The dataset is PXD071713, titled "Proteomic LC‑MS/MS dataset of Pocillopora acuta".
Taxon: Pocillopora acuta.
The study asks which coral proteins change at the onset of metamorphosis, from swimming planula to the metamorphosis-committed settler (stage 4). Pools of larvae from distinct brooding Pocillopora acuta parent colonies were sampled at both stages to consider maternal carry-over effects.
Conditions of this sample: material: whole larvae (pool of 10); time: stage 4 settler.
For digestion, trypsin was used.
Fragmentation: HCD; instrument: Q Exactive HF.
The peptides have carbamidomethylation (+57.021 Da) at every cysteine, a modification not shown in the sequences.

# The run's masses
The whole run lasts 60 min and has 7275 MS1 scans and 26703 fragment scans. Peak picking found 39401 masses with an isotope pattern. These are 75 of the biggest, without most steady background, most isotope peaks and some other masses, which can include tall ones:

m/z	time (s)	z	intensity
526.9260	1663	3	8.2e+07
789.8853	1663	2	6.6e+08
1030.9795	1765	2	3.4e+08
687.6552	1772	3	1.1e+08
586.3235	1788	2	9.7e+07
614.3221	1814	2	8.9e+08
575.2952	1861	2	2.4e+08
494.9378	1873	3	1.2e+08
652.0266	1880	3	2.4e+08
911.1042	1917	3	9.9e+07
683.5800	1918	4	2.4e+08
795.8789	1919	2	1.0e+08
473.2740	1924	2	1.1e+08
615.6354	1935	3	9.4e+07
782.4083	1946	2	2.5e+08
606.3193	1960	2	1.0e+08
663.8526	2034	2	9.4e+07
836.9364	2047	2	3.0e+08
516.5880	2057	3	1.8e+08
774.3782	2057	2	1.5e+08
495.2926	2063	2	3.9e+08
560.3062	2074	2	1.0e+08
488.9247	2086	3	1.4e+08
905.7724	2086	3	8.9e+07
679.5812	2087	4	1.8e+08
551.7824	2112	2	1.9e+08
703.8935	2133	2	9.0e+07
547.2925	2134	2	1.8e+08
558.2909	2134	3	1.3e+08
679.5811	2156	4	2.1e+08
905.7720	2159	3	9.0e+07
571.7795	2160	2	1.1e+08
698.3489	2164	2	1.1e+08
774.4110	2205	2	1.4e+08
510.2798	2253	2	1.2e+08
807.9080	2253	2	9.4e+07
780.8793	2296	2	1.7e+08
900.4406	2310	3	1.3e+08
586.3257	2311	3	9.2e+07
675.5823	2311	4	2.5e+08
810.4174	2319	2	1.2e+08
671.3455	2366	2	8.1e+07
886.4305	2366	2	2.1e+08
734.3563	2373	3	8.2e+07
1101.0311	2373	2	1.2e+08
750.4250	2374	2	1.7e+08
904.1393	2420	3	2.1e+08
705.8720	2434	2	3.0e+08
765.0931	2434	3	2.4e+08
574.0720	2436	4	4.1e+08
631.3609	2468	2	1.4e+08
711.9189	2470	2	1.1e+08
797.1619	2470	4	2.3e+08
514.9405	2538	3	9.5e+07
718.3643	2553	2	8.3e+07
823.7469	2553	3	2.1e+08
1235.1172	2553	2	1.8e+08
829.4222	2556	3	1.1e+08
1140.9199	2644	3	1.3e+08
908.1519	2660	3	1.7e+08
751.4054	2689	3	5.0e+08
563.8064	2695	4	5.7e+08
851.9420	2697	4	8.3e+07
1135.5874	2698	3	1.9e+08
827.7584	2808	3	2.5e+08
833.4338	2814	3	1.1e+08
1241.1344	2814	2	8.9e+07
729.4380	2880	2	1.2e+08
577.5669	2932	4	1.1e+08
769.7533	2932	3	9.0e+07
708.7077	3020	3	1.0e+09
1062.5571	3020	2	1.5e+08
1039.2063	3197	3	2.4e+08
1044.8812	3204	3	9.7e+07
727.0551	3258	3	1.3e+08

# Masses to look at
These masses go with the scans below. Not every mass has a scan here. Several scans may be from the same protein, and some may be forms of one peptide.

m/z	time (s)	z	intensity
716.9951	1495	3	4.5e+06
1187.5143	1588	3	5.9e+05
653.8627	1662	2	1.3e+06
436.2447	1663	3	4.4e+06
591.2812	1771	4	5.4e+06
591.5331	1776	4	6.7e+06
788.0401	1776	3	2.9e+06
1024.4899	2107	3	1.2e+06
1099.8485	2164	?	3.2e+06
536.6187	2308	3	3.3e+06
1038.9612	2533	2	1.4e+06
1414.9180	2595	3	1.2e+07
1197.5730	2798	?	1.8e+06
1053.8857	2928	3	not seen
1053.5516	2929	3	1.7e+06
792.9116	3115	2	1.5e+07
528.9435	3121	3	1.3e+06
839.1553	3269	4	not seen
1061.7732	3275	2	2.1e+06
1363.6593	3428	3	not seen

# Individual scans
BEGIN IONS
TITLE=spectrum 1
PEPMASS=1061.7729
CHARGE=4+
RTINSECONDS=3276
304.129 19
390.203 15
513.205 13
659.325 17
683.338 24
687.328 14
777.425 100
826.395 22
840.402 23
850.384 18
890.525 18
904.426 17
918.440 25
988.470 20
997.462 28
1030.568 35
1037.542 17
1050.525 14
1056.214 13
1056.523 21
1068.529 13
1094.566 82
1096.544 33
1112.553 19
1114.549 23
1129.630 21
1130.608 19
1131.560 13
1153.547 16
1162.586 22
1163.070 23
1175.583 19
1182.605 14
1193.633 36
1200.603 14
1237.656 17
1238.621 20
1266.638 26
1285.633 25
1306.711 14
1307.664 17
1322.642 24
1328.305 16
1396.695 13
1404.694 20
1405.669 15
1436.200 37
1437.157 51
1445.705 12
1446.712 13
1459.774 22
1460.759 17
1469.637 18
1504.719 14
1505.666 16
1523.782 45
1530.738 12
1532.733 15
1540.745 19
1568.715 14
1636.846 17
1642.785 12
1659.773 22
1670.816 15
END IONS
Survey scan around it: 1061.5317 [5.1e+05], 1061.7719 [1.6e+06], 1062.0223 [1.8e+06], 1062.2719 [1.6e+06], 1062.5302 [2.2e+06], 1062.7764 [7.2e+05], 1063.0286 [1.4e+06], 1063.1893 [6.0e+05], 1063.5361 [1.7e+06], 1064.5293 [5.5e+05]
Putative peptide: FIEGSWAILFAHPADYTPVCTTELGCLVGM(+15.99)IPEFTKR via the M+1 peak
Match confidence: probable
From: Thioredoxin domain-containing protein (pdam_00009060, A0A3M6T9B1, Pocillopora damicornis)
Annotation: 390.203 -> b3, 777.425 -> y6, 890.525 -> y7, 1030.568 -> y9-CH4SO, 1037.542 -> y8, 1094.566 -> y9, 1129.630 -> y10-CH4SO, 1162.586 -> y20++, 1193.633 -> y10, 1285.633 -> y22-H2O++, 1306.711 -> y11, 1328.305 -> y35+++, 1436.200 -> y25++, 1459.774 -> y13-CH4SO, 1504.719 -> y26++, 1523.782 -> y13, 1636.846 -> y14

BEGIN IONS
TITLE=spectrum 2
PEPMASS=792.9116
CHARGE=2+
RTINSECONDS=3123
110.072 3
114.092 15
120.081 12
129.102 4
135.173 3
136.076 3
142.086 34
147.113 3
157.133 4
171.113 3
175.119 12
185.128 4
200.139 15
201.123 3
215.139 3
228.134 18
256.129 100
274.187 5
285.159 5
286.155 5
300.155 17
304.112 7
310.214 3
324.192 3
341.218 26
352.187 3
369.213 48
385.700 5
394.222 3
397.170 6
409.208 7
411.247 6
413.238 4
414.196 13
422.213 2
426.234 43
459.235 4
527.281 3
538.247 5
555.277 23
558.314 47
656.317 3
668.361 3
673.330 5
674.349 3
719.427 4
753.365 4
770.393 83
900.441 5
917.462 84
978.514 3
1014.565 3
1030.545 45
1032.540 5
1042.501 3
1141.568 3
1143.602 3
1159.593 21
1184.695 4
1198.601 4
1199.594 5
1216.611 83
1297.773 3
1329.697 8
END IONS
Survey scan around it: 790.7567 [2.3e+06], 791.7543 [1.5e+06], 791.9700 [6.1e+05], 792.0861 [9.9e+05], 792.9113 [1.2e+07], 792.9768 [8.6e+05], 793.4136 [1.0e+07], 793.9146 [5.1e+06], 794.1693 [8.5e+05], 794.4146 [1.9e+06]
Putative peptide: (+42.01)-VNLGEIFPDFHVR
Match confidence: confident
From: Thioredoxin domain-containing protein (pdam_00009060, A0A3M6T9B1, Pocillopora damicornis)
Annotation: 110.072 -> imm(H), 114.092 -> a1, 120.081 -> imm(F), 142.086 -> b1, 171.113 -> int. LG, 175.119 -> y1, 228.134 -> a2, 256.129 -> b2, 274.187 -> y2, 300.155 -> int. LGE, 341.218 -> a3, 352.187 -> b3-NH3, 369.213 -> b3, 385.700 -> y6++, 394.222 -> y3-NH3, 409.208 -> b4-NH3, 411.247 -> y3, 413.238 -> int. LGEI, 414.196 -> int. NLGE, 426.234 -> b4, 459.235 -> y7++, 527.281 -> a5, 538.247 -> b5-NH3, 555.277 -> b5, 558.314 -> y4, 656.317 -> b11++, 668.361 -> b6, 753.365 -> y6-NH3, 770.393 -> y6, 900.441 -> y7-NH3, 917.462 -> y7, 1030.545 -> y8, 1141.568 -> y9-H2O, 1159.593 -> y9, 1198.601 -> y10-H2O, 1199.594 -> y10-NH3, 1216.611 -> y10, 1329.697 -> y11

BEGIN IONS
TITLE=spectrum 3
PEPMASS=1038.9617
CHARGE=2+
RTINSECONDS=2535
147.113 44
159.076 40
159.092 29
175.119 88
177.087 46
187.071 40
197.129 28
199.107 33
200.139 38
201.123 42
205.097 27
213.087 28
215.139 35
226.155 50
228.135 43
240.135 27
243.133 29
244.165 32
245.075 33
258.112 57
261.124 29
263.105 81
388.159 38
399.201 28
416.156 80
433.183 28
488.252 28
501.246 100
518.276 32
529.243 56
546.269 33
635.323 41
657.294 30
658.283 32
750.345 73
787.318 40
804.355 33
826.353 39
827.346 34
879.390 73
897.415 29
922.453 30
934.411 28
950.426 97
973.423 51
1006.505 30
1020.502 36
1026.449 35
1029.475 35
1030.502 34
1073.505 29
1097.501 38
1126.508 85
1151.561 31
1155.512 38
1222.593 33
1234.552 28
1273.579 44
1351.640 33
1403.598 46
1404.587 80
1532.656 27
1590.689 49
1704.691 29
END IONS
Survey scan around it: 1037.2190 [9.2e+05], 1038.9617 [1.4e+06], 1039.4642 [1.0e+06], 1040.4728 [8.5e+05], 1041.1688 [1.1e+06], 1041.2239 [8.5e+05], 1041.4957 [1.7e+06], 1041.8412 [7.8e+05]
Putative peptide: FGGGNLEEFPKFDFDEASA
Match confidence: probable
From: Uncharacterized protein (pdam_00007986, A0A3M6U4V2, Pocillopora damicornis)
Annotation: 159.076 -> y2-H2O, 177.087 -> y2, 205.097 -> b2, 416.156 -> b5-NH3, 433.183 -> b5, 488.252 -> int. PKFD, 518.276 -> a6, 529.243 -> b6-NH3, 546.269 -> b6, 635.323 -> int. PKFDF, 657.294 -> b7-H2O, 658.283 -> b7-NH3, 750.345 -> int. PKFDFD, 804.355 -> b8, 1126.508 -> y10, 1273.579 -> y11

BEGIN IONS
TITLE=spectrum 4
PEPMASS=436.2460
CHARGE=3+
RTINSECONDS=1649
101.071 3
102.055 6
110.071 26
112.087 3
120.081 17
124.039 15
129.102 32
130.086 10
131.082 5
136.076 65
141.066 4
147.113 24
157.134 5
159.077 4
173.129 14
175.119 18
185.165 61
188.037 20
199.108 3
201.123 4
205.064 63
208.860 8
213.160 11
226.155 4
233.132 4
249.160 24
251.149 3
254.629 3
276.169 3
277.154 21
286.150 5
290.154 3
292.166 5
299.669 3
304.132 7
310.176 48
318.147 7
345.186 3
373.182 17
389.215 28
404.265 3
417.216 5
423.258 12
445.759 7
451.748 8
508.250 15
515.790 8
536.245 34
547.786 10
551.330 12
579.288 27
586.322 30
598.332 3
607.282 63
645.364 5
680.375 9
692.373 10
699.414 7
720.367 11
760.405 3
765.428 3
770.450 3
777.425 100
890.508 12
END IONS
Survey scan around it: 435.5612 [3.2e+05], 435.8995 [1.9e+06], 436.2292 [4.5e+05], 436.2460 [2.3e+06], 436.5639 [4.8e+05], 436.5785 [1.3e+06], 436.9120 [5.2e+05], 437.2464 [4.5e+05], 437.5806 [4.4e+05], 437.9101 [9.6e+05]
Putative peptide: LVGM(+15.99)IPEFTKR
Match confidence: confident
From: Thioredoxin domain-containing protein (pdam_00009060, A0A3M6T9B1, Pocillopora damicornis)
Annotation: 102.055 -> imm(E), 112.087 -> imm(R-NH3), 120.081 -> imm(F), 175.119 -> y1, 185.165 -> a2, 213.160 -> b2, 276.169 -> y4++, 304.132 -> int. VGM(+15.99), 318.147 -> int. GM(+15.99)I, 389.215 -> y6++, 404.265 -> y3, 417.216 -> b4, 445.759 -> y7++, 515.790 -> y9-CH4SO++, 547.786 -> y9++, 551.330 -> y4, 680.375 -> y5, 760.405 -> y6-NH3, 777.425 -> y6, 890.508 -> y7

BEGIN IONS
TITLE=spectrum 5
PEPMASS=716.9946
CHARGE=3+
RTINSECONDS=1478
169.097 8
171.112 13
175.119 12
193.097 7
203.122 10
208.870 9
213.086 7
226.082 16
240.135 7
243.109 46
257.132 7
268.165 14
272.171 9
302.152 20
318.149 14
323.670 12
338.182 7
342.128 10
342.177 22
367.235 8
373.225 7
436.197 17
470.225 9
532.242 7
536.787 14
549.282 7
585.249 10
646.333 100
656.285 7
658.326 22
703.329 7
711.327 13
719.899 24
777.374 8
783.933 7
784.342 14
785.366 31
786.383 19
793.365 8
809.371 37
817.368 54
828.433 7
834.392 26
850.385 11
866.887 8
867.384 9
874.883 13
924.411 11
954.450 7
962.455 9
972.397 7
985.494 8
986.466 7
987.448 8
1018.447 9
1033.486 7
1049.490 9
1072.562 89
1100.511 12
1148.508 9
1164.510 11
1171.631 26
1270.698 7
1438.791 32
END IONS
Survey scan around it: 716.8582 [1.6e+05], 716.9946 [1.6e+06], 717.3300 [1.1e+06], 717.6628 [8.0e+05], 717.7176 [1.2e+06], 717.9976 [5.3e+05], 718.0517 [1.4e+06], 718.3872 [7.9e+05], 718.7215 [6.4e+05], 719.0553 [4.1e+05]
Putative peptide: LGM(+15.99)VDPDEKDAQGMPLTCR
Match confidence: probable
Not ruled out: LGMVDPDEKDAQGM(+15.99)PLTCR - unlikely
From: Thioredoxin domain-containing protein (pdam_00009060, A0A3M6T9B1, Pocillopora damicornis)
Annotation (top candidate): 171.112 -> b2, 175.119 -> y1, 318.149 -> b3, 323.670 -> y5++, 342.128 -> int. PDE, 436.197 -> y3, 470.225 -> int. PDEK, 532.242 -> b5, 549.282 -> y4, 585.249 -> int. PDEKD, 646.333 -> y5, 656.285 -> int. PDEKDA, 703.329 -> y12++, 711.327 -> prec-NH3+++, 777.374 -> y6, 809.371 -> y14++, 817.368 -> y7-NH3, 834.392 -> y7, 866.887 -> y15++, 867.384 -> y15++ iso1, 962.455 -> y8, 1018.447 -> y18++, 1033.486 -> y9, 1148.508 -> y10

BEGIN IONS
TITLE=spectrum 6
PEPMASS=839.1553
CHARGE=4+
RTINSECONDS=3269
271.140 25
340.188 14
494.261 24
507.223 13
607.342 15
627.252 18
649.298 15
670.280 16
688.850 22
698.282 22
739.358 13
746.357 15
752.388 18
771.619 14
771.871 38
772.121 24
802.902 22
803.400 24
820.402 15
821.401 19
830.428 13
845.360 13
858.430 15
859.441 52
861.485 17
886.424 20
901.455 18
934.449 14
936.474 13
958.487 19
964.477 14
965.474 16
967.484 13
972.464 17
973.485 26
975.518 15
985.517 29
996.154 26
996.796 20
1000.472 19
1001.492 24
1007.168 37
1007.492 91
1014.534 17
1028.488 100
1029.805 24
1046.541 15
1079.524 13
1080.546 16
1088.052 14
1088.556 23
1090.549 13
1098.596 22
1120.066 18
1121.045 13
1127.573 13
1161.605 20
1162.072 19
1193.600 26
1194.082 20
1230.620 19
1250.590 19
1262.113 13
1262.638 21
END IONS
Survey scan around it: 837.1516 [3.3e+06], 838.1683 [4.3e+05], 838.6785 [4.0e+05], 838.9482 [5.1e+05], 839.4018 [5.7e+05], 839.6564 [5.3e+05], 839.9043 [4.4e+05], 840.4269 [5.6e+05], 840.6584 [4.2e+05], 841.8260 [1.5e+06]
Putative peptide: GNVPADNYHFFM(+15.99)NILLDTLRDEIAACAEK
Match confidence: probable
From: 26S proteasome non-ATPase regulatory subunit 8 (pdam_00002909, A0A3M6U8M4, Pocillopora damicornis)
Annotation: 271.140 -> b3, 507.223 -> y4, 649.298 -> y6, 688.850 -> y12++, 746.357 -> y13++, 771.619 -> y26++++, 771.871 -> y26++++ iso1, 772.121 -> y26++++ iso2, 802.902 -> y14++, 803.400 -> y14++ iso1, 859.441 -> y15++, 964.477 -> y17-NH3++, 972.464 -> y24+++, 996.154 -> y25+++, 1028.488 -> y26+++, 1046.541 -> y18++, 1120.066 -> y19++, 1193.600 -> y20++, 1262.113 -> y21++

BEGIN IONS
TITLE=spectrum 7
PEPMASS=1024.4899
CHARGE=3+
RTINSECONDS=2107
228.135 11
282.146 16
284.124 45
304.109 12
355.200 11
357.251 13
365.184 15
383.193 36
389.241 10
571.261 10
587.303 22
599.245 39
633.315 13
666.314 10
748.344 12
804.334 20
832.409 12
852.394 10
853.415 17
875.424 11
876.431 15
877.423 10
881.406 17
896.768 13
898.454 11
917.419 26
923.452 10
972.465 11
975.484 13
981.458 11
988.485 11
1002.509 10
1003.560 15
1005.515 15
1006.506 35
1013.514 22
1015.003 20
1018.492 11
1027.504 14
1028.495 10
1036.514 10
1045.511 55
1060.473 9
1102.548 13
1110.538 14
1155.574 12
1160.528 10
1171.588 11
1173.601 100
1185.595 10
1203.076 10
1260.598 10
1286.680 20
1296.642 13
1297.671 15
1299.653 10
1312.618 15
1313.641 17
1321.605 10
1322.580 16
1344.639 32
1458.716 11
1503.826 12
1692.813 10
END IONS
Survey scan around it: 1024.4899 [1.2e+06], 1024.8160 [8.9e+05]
Putative peptide: QVATPADWEPGKDCMVLPTVKDEDLEK
Match confidence: probable
From: Thioredoxin domain-containing protein (pdam_00009060, A0A3M6T9B1, Pocillopora damicornis)
Annotation: 228.135 -> b2, 282.146 -> b3-NH3, 284.124 -> int. PAD, 383.193 -> b4-NH3, 389.241 -> y3, 587.303 -> y10++, 599.245 -> int. PADWE, 633.315 -> y5, 666.314 -> b7-NH3, 748.344 -> y6, 852.394 -> b8-NH3, 876.431 -> y7, 1018.492 -> prec-H2O+++, 1028.495 -> y18-H2O++, 1155.574 -> y10-H2O, 1173.601 -> y10, 1286.680 -> y11

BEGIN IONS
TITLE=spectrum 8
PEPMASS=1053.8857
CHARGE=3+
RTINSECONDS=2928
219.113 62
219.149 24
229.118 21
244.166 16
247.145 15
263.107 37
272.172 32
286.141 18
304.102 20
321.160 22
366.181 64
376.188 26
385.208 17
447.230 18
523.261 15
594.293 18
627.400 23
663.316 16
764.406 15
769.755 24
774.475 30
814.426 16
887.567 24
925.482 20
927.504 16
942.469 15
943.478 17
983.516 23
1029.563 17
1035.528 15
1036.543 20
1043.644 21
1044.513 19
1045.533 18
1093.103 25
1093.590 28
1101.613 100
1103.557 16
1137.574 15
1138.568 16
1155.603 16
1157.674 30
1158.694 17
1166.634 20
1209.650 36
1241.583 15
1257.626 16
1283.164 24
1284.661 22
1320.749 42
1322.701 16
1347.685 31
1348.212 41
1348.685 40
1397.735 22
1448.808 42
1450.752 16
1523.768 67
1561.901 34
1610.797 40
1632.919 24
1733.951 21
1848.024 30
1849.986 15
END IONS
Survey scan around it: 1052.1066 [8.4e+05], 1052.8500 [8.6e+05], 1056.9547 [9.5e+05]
Putative peptide: FAFVEFSEPSAVNTALQYNGVIFGGRPLK via the M+1 peak
Match confidence: confident
From: RRM domain-containing protein (pdam_00022405, A0A3M6UGC4, Pocillopora damicornis)
Annotation: 219.113 -> b2, 366.181 -> b3, 376.188 -> int. FVE, 447.230 -> int. AFVE, 523.261 -> int. FVEF, 594.293 -> b5, 627.400 -> y6, 774.475 -> y7, 887.567 -> y8, 1043.644 -> y10, 1093.103 -> y21-NH3++, 1101.613 -> y21++, 1157.674 -> y11, 1209.650 -> y23++, 1283.164 -> y24++, 1320.749 -> y12, 1347.685 -> y25++, 1448.808 -> y13, 1561.901 -> y14, 1632.919 -> y15, 1733.951 -> y16, 1848.024 -> y17

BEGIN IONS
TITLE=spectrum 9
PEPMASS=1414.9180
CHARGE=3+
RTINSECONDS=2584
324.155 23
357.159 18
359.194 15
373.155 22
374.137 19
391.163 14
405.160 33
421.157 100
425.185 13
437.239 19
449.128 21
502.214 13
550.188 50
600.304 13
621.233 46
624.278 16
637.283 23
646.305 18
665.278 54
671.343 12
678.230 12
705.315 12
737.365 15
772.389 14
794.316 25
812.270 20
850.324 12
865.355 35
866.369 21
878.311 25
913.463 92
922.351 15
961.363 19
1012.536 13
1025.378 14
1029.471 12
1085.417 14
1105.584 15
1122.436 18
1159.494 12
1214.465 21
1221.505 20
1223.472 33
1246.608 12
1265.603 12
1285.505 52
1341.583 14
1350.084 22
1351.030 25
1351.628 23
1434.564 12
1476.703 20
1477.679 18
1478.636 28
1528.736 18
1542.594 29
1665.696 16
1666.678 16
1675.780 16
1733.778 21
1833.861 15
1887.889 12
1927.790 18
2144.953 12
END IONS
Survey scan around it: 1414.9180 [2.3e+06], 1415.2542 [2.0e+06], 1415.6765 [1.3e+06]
Putative peptide: unknown
Part of the spectrum fits: NYFAQIEQSAFNPASM(+15.99)VPGIEASPDK, 2+, precursor 1414.16. Ions: 359.194 -> y3, 425.185 -> b3, 624.278 -> b5, 646.305 -> y6, 737.365 -> b6, 913.463 -> y9, 1012.536 -> y10, 1528.736 -> y15, 1833.861 -> y18

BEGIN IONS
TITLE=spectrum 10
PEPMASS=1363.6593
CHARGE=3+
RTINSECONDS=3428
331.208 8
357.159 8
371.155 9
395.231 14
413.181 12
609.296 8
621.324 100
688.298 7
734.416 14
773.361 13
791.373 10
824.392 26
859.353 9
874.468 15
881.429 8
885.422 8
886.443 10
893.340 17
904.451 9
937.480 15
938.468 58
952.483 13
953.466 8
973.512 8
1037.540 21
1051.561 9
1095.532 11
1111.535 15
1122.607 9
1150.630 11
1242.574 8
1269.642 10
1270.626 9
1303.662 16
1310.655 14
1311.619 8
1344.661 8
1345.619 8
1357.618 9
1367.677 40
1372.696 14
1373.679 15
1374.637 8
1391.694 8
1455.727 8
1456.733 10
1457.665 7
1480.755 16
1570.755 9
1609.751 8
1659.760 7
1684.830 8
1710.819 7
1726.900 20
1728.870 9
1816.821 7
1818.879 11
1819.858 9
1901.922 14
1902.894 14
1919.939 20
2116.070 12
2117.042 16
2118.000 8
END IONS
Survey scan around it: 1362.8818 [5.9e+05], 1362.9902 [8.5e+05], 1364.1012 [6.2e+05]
Putative peptide: FIEGSWAILFAHPADYTPVCTTELGCLVGM(+15.99)IPEFTK via the M+2 peak
Match confidence: probable
From: Thioredoxin domain-containing protein (pdam_00009060, A0A3M6T9B1, Pocillopora damicornis)
Annotation: 357.159 -> int. PVC, 395.231 -> y3, 621.324 -> y5, 688.298 -> int. PVCTTE, 734.416 -> y6, 773.361 -> b7-H2O, 791.373 -> b7, 874.468 -> y8-CH4SO, 881.429 -> y7, 886.443 -> b8-H2O, 904.451 -> b8, 938.468 -> y8, 1037.540 -> y9, 1150.630 -> y10, 1310.655 -> y11, 1367.677 -> y12, 1372.696 -> b12, 1480.755 -> y13, 1710.819 -> y15, 1818.879 -> b16, 1901.922 -> b17-H2O, 1919.939 -> b17, 2116.070 -> b19

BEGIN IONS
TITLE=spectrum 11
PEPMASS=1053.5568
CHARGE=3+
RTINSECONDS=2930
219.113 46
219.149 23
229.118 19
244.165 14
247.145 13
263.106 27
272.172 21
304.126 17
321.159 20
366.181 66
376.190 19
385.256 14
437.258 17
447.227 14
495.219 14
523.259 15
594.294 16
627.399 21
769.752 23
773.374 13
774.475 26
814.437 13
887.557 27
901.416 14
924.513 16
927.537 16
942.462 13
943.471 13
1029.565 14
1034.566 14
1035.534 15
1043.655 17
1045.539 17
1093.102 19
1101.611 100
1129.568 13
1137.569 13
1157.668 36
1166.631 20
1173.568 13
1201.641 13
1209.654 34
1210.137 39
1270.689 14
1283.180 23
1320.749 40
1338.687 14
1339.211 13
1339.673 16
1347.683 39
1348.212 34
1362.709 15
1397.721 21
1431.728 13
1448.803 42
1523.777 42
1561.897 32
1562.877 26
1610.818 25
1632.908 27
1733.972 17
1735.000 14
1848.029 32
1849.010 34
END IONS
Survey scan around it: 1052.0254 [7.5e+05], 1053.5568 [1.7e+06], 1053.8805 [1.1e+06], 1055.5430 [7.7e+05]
Putative peptide: FAFVEFSEPSAVNTALQYNGVIFGGRPLK
Match confidence: probable
From: RRM domain-containing protein (pdam_00022405, A0A3M6UGC4, Pocillopora damicornis)
Annotation: 219.113 -> b2, 219.149 -> int. FV-CO, 229.118 -> int. VE, 247.145 -> int. FV, 366.181 -> b3, 376.190 -> int. FVE, 447.227 -> int. AFVE, 523.259 -> int. FVEF, 594.294 -> b5, 627.399 -> y6, 774.475 -> y7, 887.557 -> y8, 924.513 -> y17++, 1043.655 -> y10, 1093.102 -> y21-NH3++, 1101.611 -> y21++, 1157.668 -> y11, 1209.654 -> y23++, 1283.180 -> y24++, 1320.749 -> y12, 1338.687 -> y25-H2O++, 1339.211 -> y25-NH3++, 1347.683 -> y25++, 1448.803 -> y13, 1561.897 -> y14, 1632.908 -> y15, 1733.972 -> y16, 1848.029 -> y17

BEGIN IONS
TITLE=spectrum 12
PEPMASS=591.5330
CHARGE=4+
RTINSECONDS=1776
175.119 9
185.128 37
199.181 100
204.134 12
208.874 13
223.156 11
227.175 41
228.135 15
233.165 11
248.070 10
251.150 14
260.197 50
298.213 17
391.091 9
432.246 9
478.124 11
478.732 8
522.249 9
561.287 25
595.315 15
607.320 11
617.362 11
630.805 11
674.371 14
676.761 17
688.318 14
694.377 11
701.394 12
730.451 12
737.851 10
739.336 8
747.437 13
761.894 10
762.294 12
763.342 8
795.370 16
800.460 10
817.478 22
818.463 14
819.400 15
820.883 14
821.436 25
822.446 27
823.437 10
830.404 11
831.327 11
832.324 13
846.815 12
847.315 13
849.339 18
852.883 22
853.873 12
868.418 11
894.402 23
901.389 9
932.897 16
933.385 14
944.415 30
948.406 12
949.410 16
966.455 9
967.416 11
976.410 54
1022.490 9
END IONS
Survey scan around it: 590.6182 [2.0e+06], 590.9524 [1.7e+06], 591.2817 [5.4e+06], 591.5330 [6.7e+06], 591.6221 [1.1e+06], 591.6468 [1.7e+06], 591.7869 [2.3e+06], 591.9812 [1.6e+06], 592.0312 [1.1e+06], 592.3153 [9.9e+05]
Putative peptide: LIALSCDDVDTHKGWM(+15.99)EDIK via the M+1 peak
Match confidence: confident
From: Thioredoxin domain-containing protein (pdam_00009060, A0A3M6T9B1, Pocillopora damicornis)
Annotation: 199.181 -> a2, 227.175 -> b2, 260.197 -> y2, 298.213 -> b3, 391.091 -> int. CDD, 478.124 -> int. SCDD, 630.805 -> y10++, 688.318 -> y11++, 737.851 -> y12++, 739.336 -> b19+++, 795.370 -> y13++, 820.883 -> y14-CH4SO++, 830.404 -> y7-CH4SO, 852.883 -> y14++, 894.402 -> y7, 932.897 -> y15++, 944.415 -> y16-CH4SO++, 967.416 -> y16-H2O++, 976.410 -> y16++, 1022.490 -> y8

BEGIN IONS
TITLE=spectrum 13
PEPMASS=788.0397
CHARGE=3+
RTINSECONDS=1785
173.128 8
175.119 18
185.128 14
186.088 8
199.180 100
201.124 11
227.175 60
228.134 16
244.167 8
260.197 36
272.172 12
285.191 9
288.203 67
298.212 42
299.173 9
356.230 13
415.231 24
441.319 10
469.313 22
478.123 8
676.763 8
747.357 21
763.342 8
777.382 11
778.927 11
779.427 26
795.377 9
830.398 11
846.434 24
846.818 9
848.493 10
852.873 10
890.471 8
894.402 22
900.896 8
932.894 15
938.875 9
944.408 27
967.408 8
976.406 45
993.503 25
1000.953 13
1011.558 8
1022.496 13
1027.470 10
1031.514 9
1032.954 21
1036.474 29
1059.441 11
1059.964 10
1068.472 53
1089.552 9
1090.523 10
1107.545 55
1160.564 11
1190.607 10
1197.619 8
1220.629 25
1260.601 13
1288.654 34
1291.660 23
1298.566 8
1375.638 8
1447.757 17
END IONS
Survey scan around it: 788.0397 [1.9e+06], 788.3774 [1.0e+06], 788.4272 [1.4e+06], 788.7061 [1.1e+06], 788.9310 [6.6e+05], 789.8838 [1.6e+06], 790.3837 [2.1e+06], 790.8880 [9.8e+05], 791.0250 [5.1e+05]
Putative peptide: LIALSCDDVDTHKGWM(+15.99)EDIK
Match confidence: confident
From: Thioredoxin domain-containing protein (pdam_00009060, A0A3M6T9B1, Pocillopora damicornis)
Annotation: 199.180 -> a2, 227.175 -> b2, 260.197 -> y2, 298.212 -> b3, 478.123 -> int. SCDD, 852.873 -> y14++, 894.402 -> y7, 900.896 -> y15-CH4SO++, 932.894 -> y15++, 944.408 -> y16-CH4SO++, 967.408 -> y16-H2O++, 976.406 -> y16++, 1000.953 -> y17-CH4SO++, 1022.496 -> y8, 1032.954 -> y17++, 1036.474 -> y18-CH4SO++, 1059.964 -> y18-NH3++, 1068.472 -> y18++, 1260.601 -> y10, 1375.638 -> y11
Likely interfering peptide: KGVAINFVTNEDIR, 2+, precursor 788.43. Ions: 175.119 -> y1, 285.191 -> b3, 288.203 -> y2, 356.230 -> b4, 469.313 -> b5, 846.434 -> y7, 993.503 -> y8, 1107.545 -> y9, 1220.629 -> y10, 1288.654 -> b12, 1291.660 -> y11, 1447.757 -> y13

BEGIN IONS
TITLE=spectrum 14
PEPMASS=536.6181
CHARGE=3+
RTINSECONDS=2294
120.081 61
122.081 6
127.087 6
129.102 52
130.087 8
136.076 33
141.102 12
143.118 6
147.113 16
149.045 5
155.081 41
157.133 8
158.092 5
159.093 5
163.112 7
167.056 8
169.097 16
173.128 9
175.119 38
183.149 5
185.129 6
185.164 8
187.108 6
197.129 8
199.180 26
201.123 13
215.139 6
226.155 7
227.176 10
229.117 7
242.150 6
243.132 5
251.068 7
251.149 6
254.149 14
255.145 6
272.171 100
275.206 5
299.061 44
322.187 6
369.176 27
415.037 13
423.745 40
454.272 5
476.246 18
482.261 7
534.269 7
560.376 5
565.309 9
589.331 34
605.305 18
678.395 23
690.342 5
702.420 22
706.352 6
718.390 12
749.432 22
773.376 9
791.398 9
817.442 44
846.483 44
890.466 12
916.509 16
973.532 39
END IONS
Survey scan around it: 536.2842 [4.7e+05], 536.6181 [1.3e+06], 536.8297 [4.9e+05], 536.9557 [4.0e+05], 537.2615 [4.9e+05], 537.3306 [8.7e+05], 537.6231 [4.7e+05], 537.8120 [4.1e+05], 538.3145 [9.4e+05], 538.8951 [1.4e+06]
Putative peptide: GLKDEFTVIAFDPR
Match confidence: confident
From: AB hydrolase-1 domain-containing protein (pdam_00008867, A0A3M6TJQ8, Pocillopora damicornis)
Annotation: 120.081 -> imm(F), 141.102 -> b3-H2O++, 143.118 -> a2, 158.092 -> y1-NH3, 175.119 -> y1, 255.145 -> y2-NH3, 272.171 -> y2, 534.269 -> y4, 605.305 -> y5, 690.342 -> b6, 718.390 -> y6, 773.376 -> b7-H2O, 791.398 -> b7, 890.466 -> b8

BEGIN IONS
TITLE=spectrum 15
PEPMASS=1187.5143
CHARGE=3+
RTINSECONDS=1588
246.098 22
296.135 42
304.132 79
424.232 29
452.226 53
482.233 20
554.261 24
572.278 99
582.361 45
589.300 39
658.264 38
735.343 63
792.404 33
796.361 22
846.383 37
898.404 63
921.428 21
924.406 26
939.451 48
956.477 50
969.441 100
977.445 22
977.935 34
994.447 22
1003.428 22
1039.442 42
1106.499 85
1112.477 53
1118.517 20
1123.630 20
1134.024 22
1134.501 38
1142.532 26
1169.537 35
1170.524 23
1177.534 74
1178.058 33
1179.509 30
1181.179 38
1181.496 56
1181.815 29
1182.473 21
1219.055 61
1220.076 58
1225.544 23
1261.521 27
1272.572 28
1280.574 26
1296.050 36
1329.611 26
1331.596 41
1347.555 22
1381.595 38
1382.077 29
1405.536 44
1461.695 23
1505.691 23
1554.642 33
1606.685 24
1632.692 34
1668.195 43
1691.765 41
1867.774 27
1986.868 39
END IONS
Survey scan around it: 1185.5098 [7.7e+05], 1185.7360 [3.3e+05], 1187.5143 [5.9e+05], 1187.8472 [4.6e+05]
Putative peptide: unknown

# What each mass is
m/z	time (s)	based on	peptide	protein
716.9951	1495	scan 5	LGM(+15.99)VDPDEKDAQGMPLTCR (site uncertain)	Thioredoxin domain-containing protein (A0A3M6T9B1)
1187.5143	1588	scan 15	unlabelled	-
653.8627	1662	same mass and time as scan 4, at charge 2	LVGM(+15.99)IPEFTKR	Thioredoxin domain-containing protein (A0A3M6T9B1)
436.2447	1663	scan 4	LVGM(+15.99)IPEFTKR	Thioredoxin domain-containing protein (A0A3M6T9B1)
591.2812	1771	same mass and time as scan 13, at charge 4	LIALSCDDVDTHKGWM(+15.99)EDIK	Thioredoxin domain-containing protein (A0A3M6T9B1)
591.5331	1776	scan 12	LIALSCDDVDTHKGWM(+15.99)EDIK via the M+1 peak	Thioredoxin domain-containing protein (A0A3M6T9B1)
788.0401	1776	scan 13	LIALSCDDVDTHKGWM(+15.99)EDIK	Thioredoxin domain-containing protein (A0A3M6T9B1)
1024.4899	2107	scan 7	QVATPADWEPGKDCMVLPTVKDEDLEK	Thioredoxin domain-containing protein (A0A3M6T9B1)
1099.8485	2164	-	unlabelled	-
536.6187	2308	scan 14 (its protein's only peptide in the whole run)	GLKDEFTVIAFDPR	AB hydrolase-1 domain-containing protein (A0A3M6TJQ8) (rests on one peptide)
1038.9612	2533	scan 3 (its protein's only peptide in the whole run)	FGGGNLEEFPKFDFDEASA	Uncharacterized protein (A0A3M6U4V2) (rests on one peptide)
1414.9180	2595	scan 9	unlabelled	-
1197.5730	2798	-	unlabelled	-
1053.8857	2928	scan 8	FAFVEFSEPSAVNTALQYNGVIFGGRPLK via the M+1 peak	RRM domain-containing protein (A0A3M6UGC4)
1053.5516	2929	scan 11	FAFVEFSEPSAVNTALQYNGVIFGGRPLK	RRM domain-containing protein (A0A3M6UGC4)
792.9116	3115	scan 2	(+42.01)-VNLGEIFPDFHVR	Thioredoxin domain-containing protein (A0A3M6T9B1)
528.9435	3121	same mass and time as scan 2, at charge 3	(+42.01)-VNLGEIFPDFHVR	Thioredoxin domain-containing protein (A0A3M6T9B1)
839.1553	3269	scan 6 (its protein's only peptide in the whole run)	GNVPADNYHFFM(+15.99)NILLDTLRDEIAACAEK	26S proteasome non-ATPase regulatory subunit 8 (A0A3M6U8M4) (rests on one peptide)
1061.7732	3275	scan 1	FIEGSWAILFAHPADYTPVCTTELGCLVGM(+15.99)IPEFTKR via the M+1 peak	Thioredoxin domain-containing protein (A0A3M6T9B1)
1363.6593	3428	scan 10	FIEGSWAILFAHPADYTPVCTTELGCLVGM(+15.99)IPEFTK via the M+2 peak	Thioredoxin domain-containing protein (A0A3M6T9B1)

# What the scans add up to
- Scans 1, 2, 4, 5, 7, 10, 12 and 13: 7 peptides of Thioredoxin domain-containing protein (pdam_00009060, A0A3M6T9B1, Pocillopora damicornis). These scans cover residues 2-14, 25-61, 65-84, 110-128 and 172-198 of its 225 residues.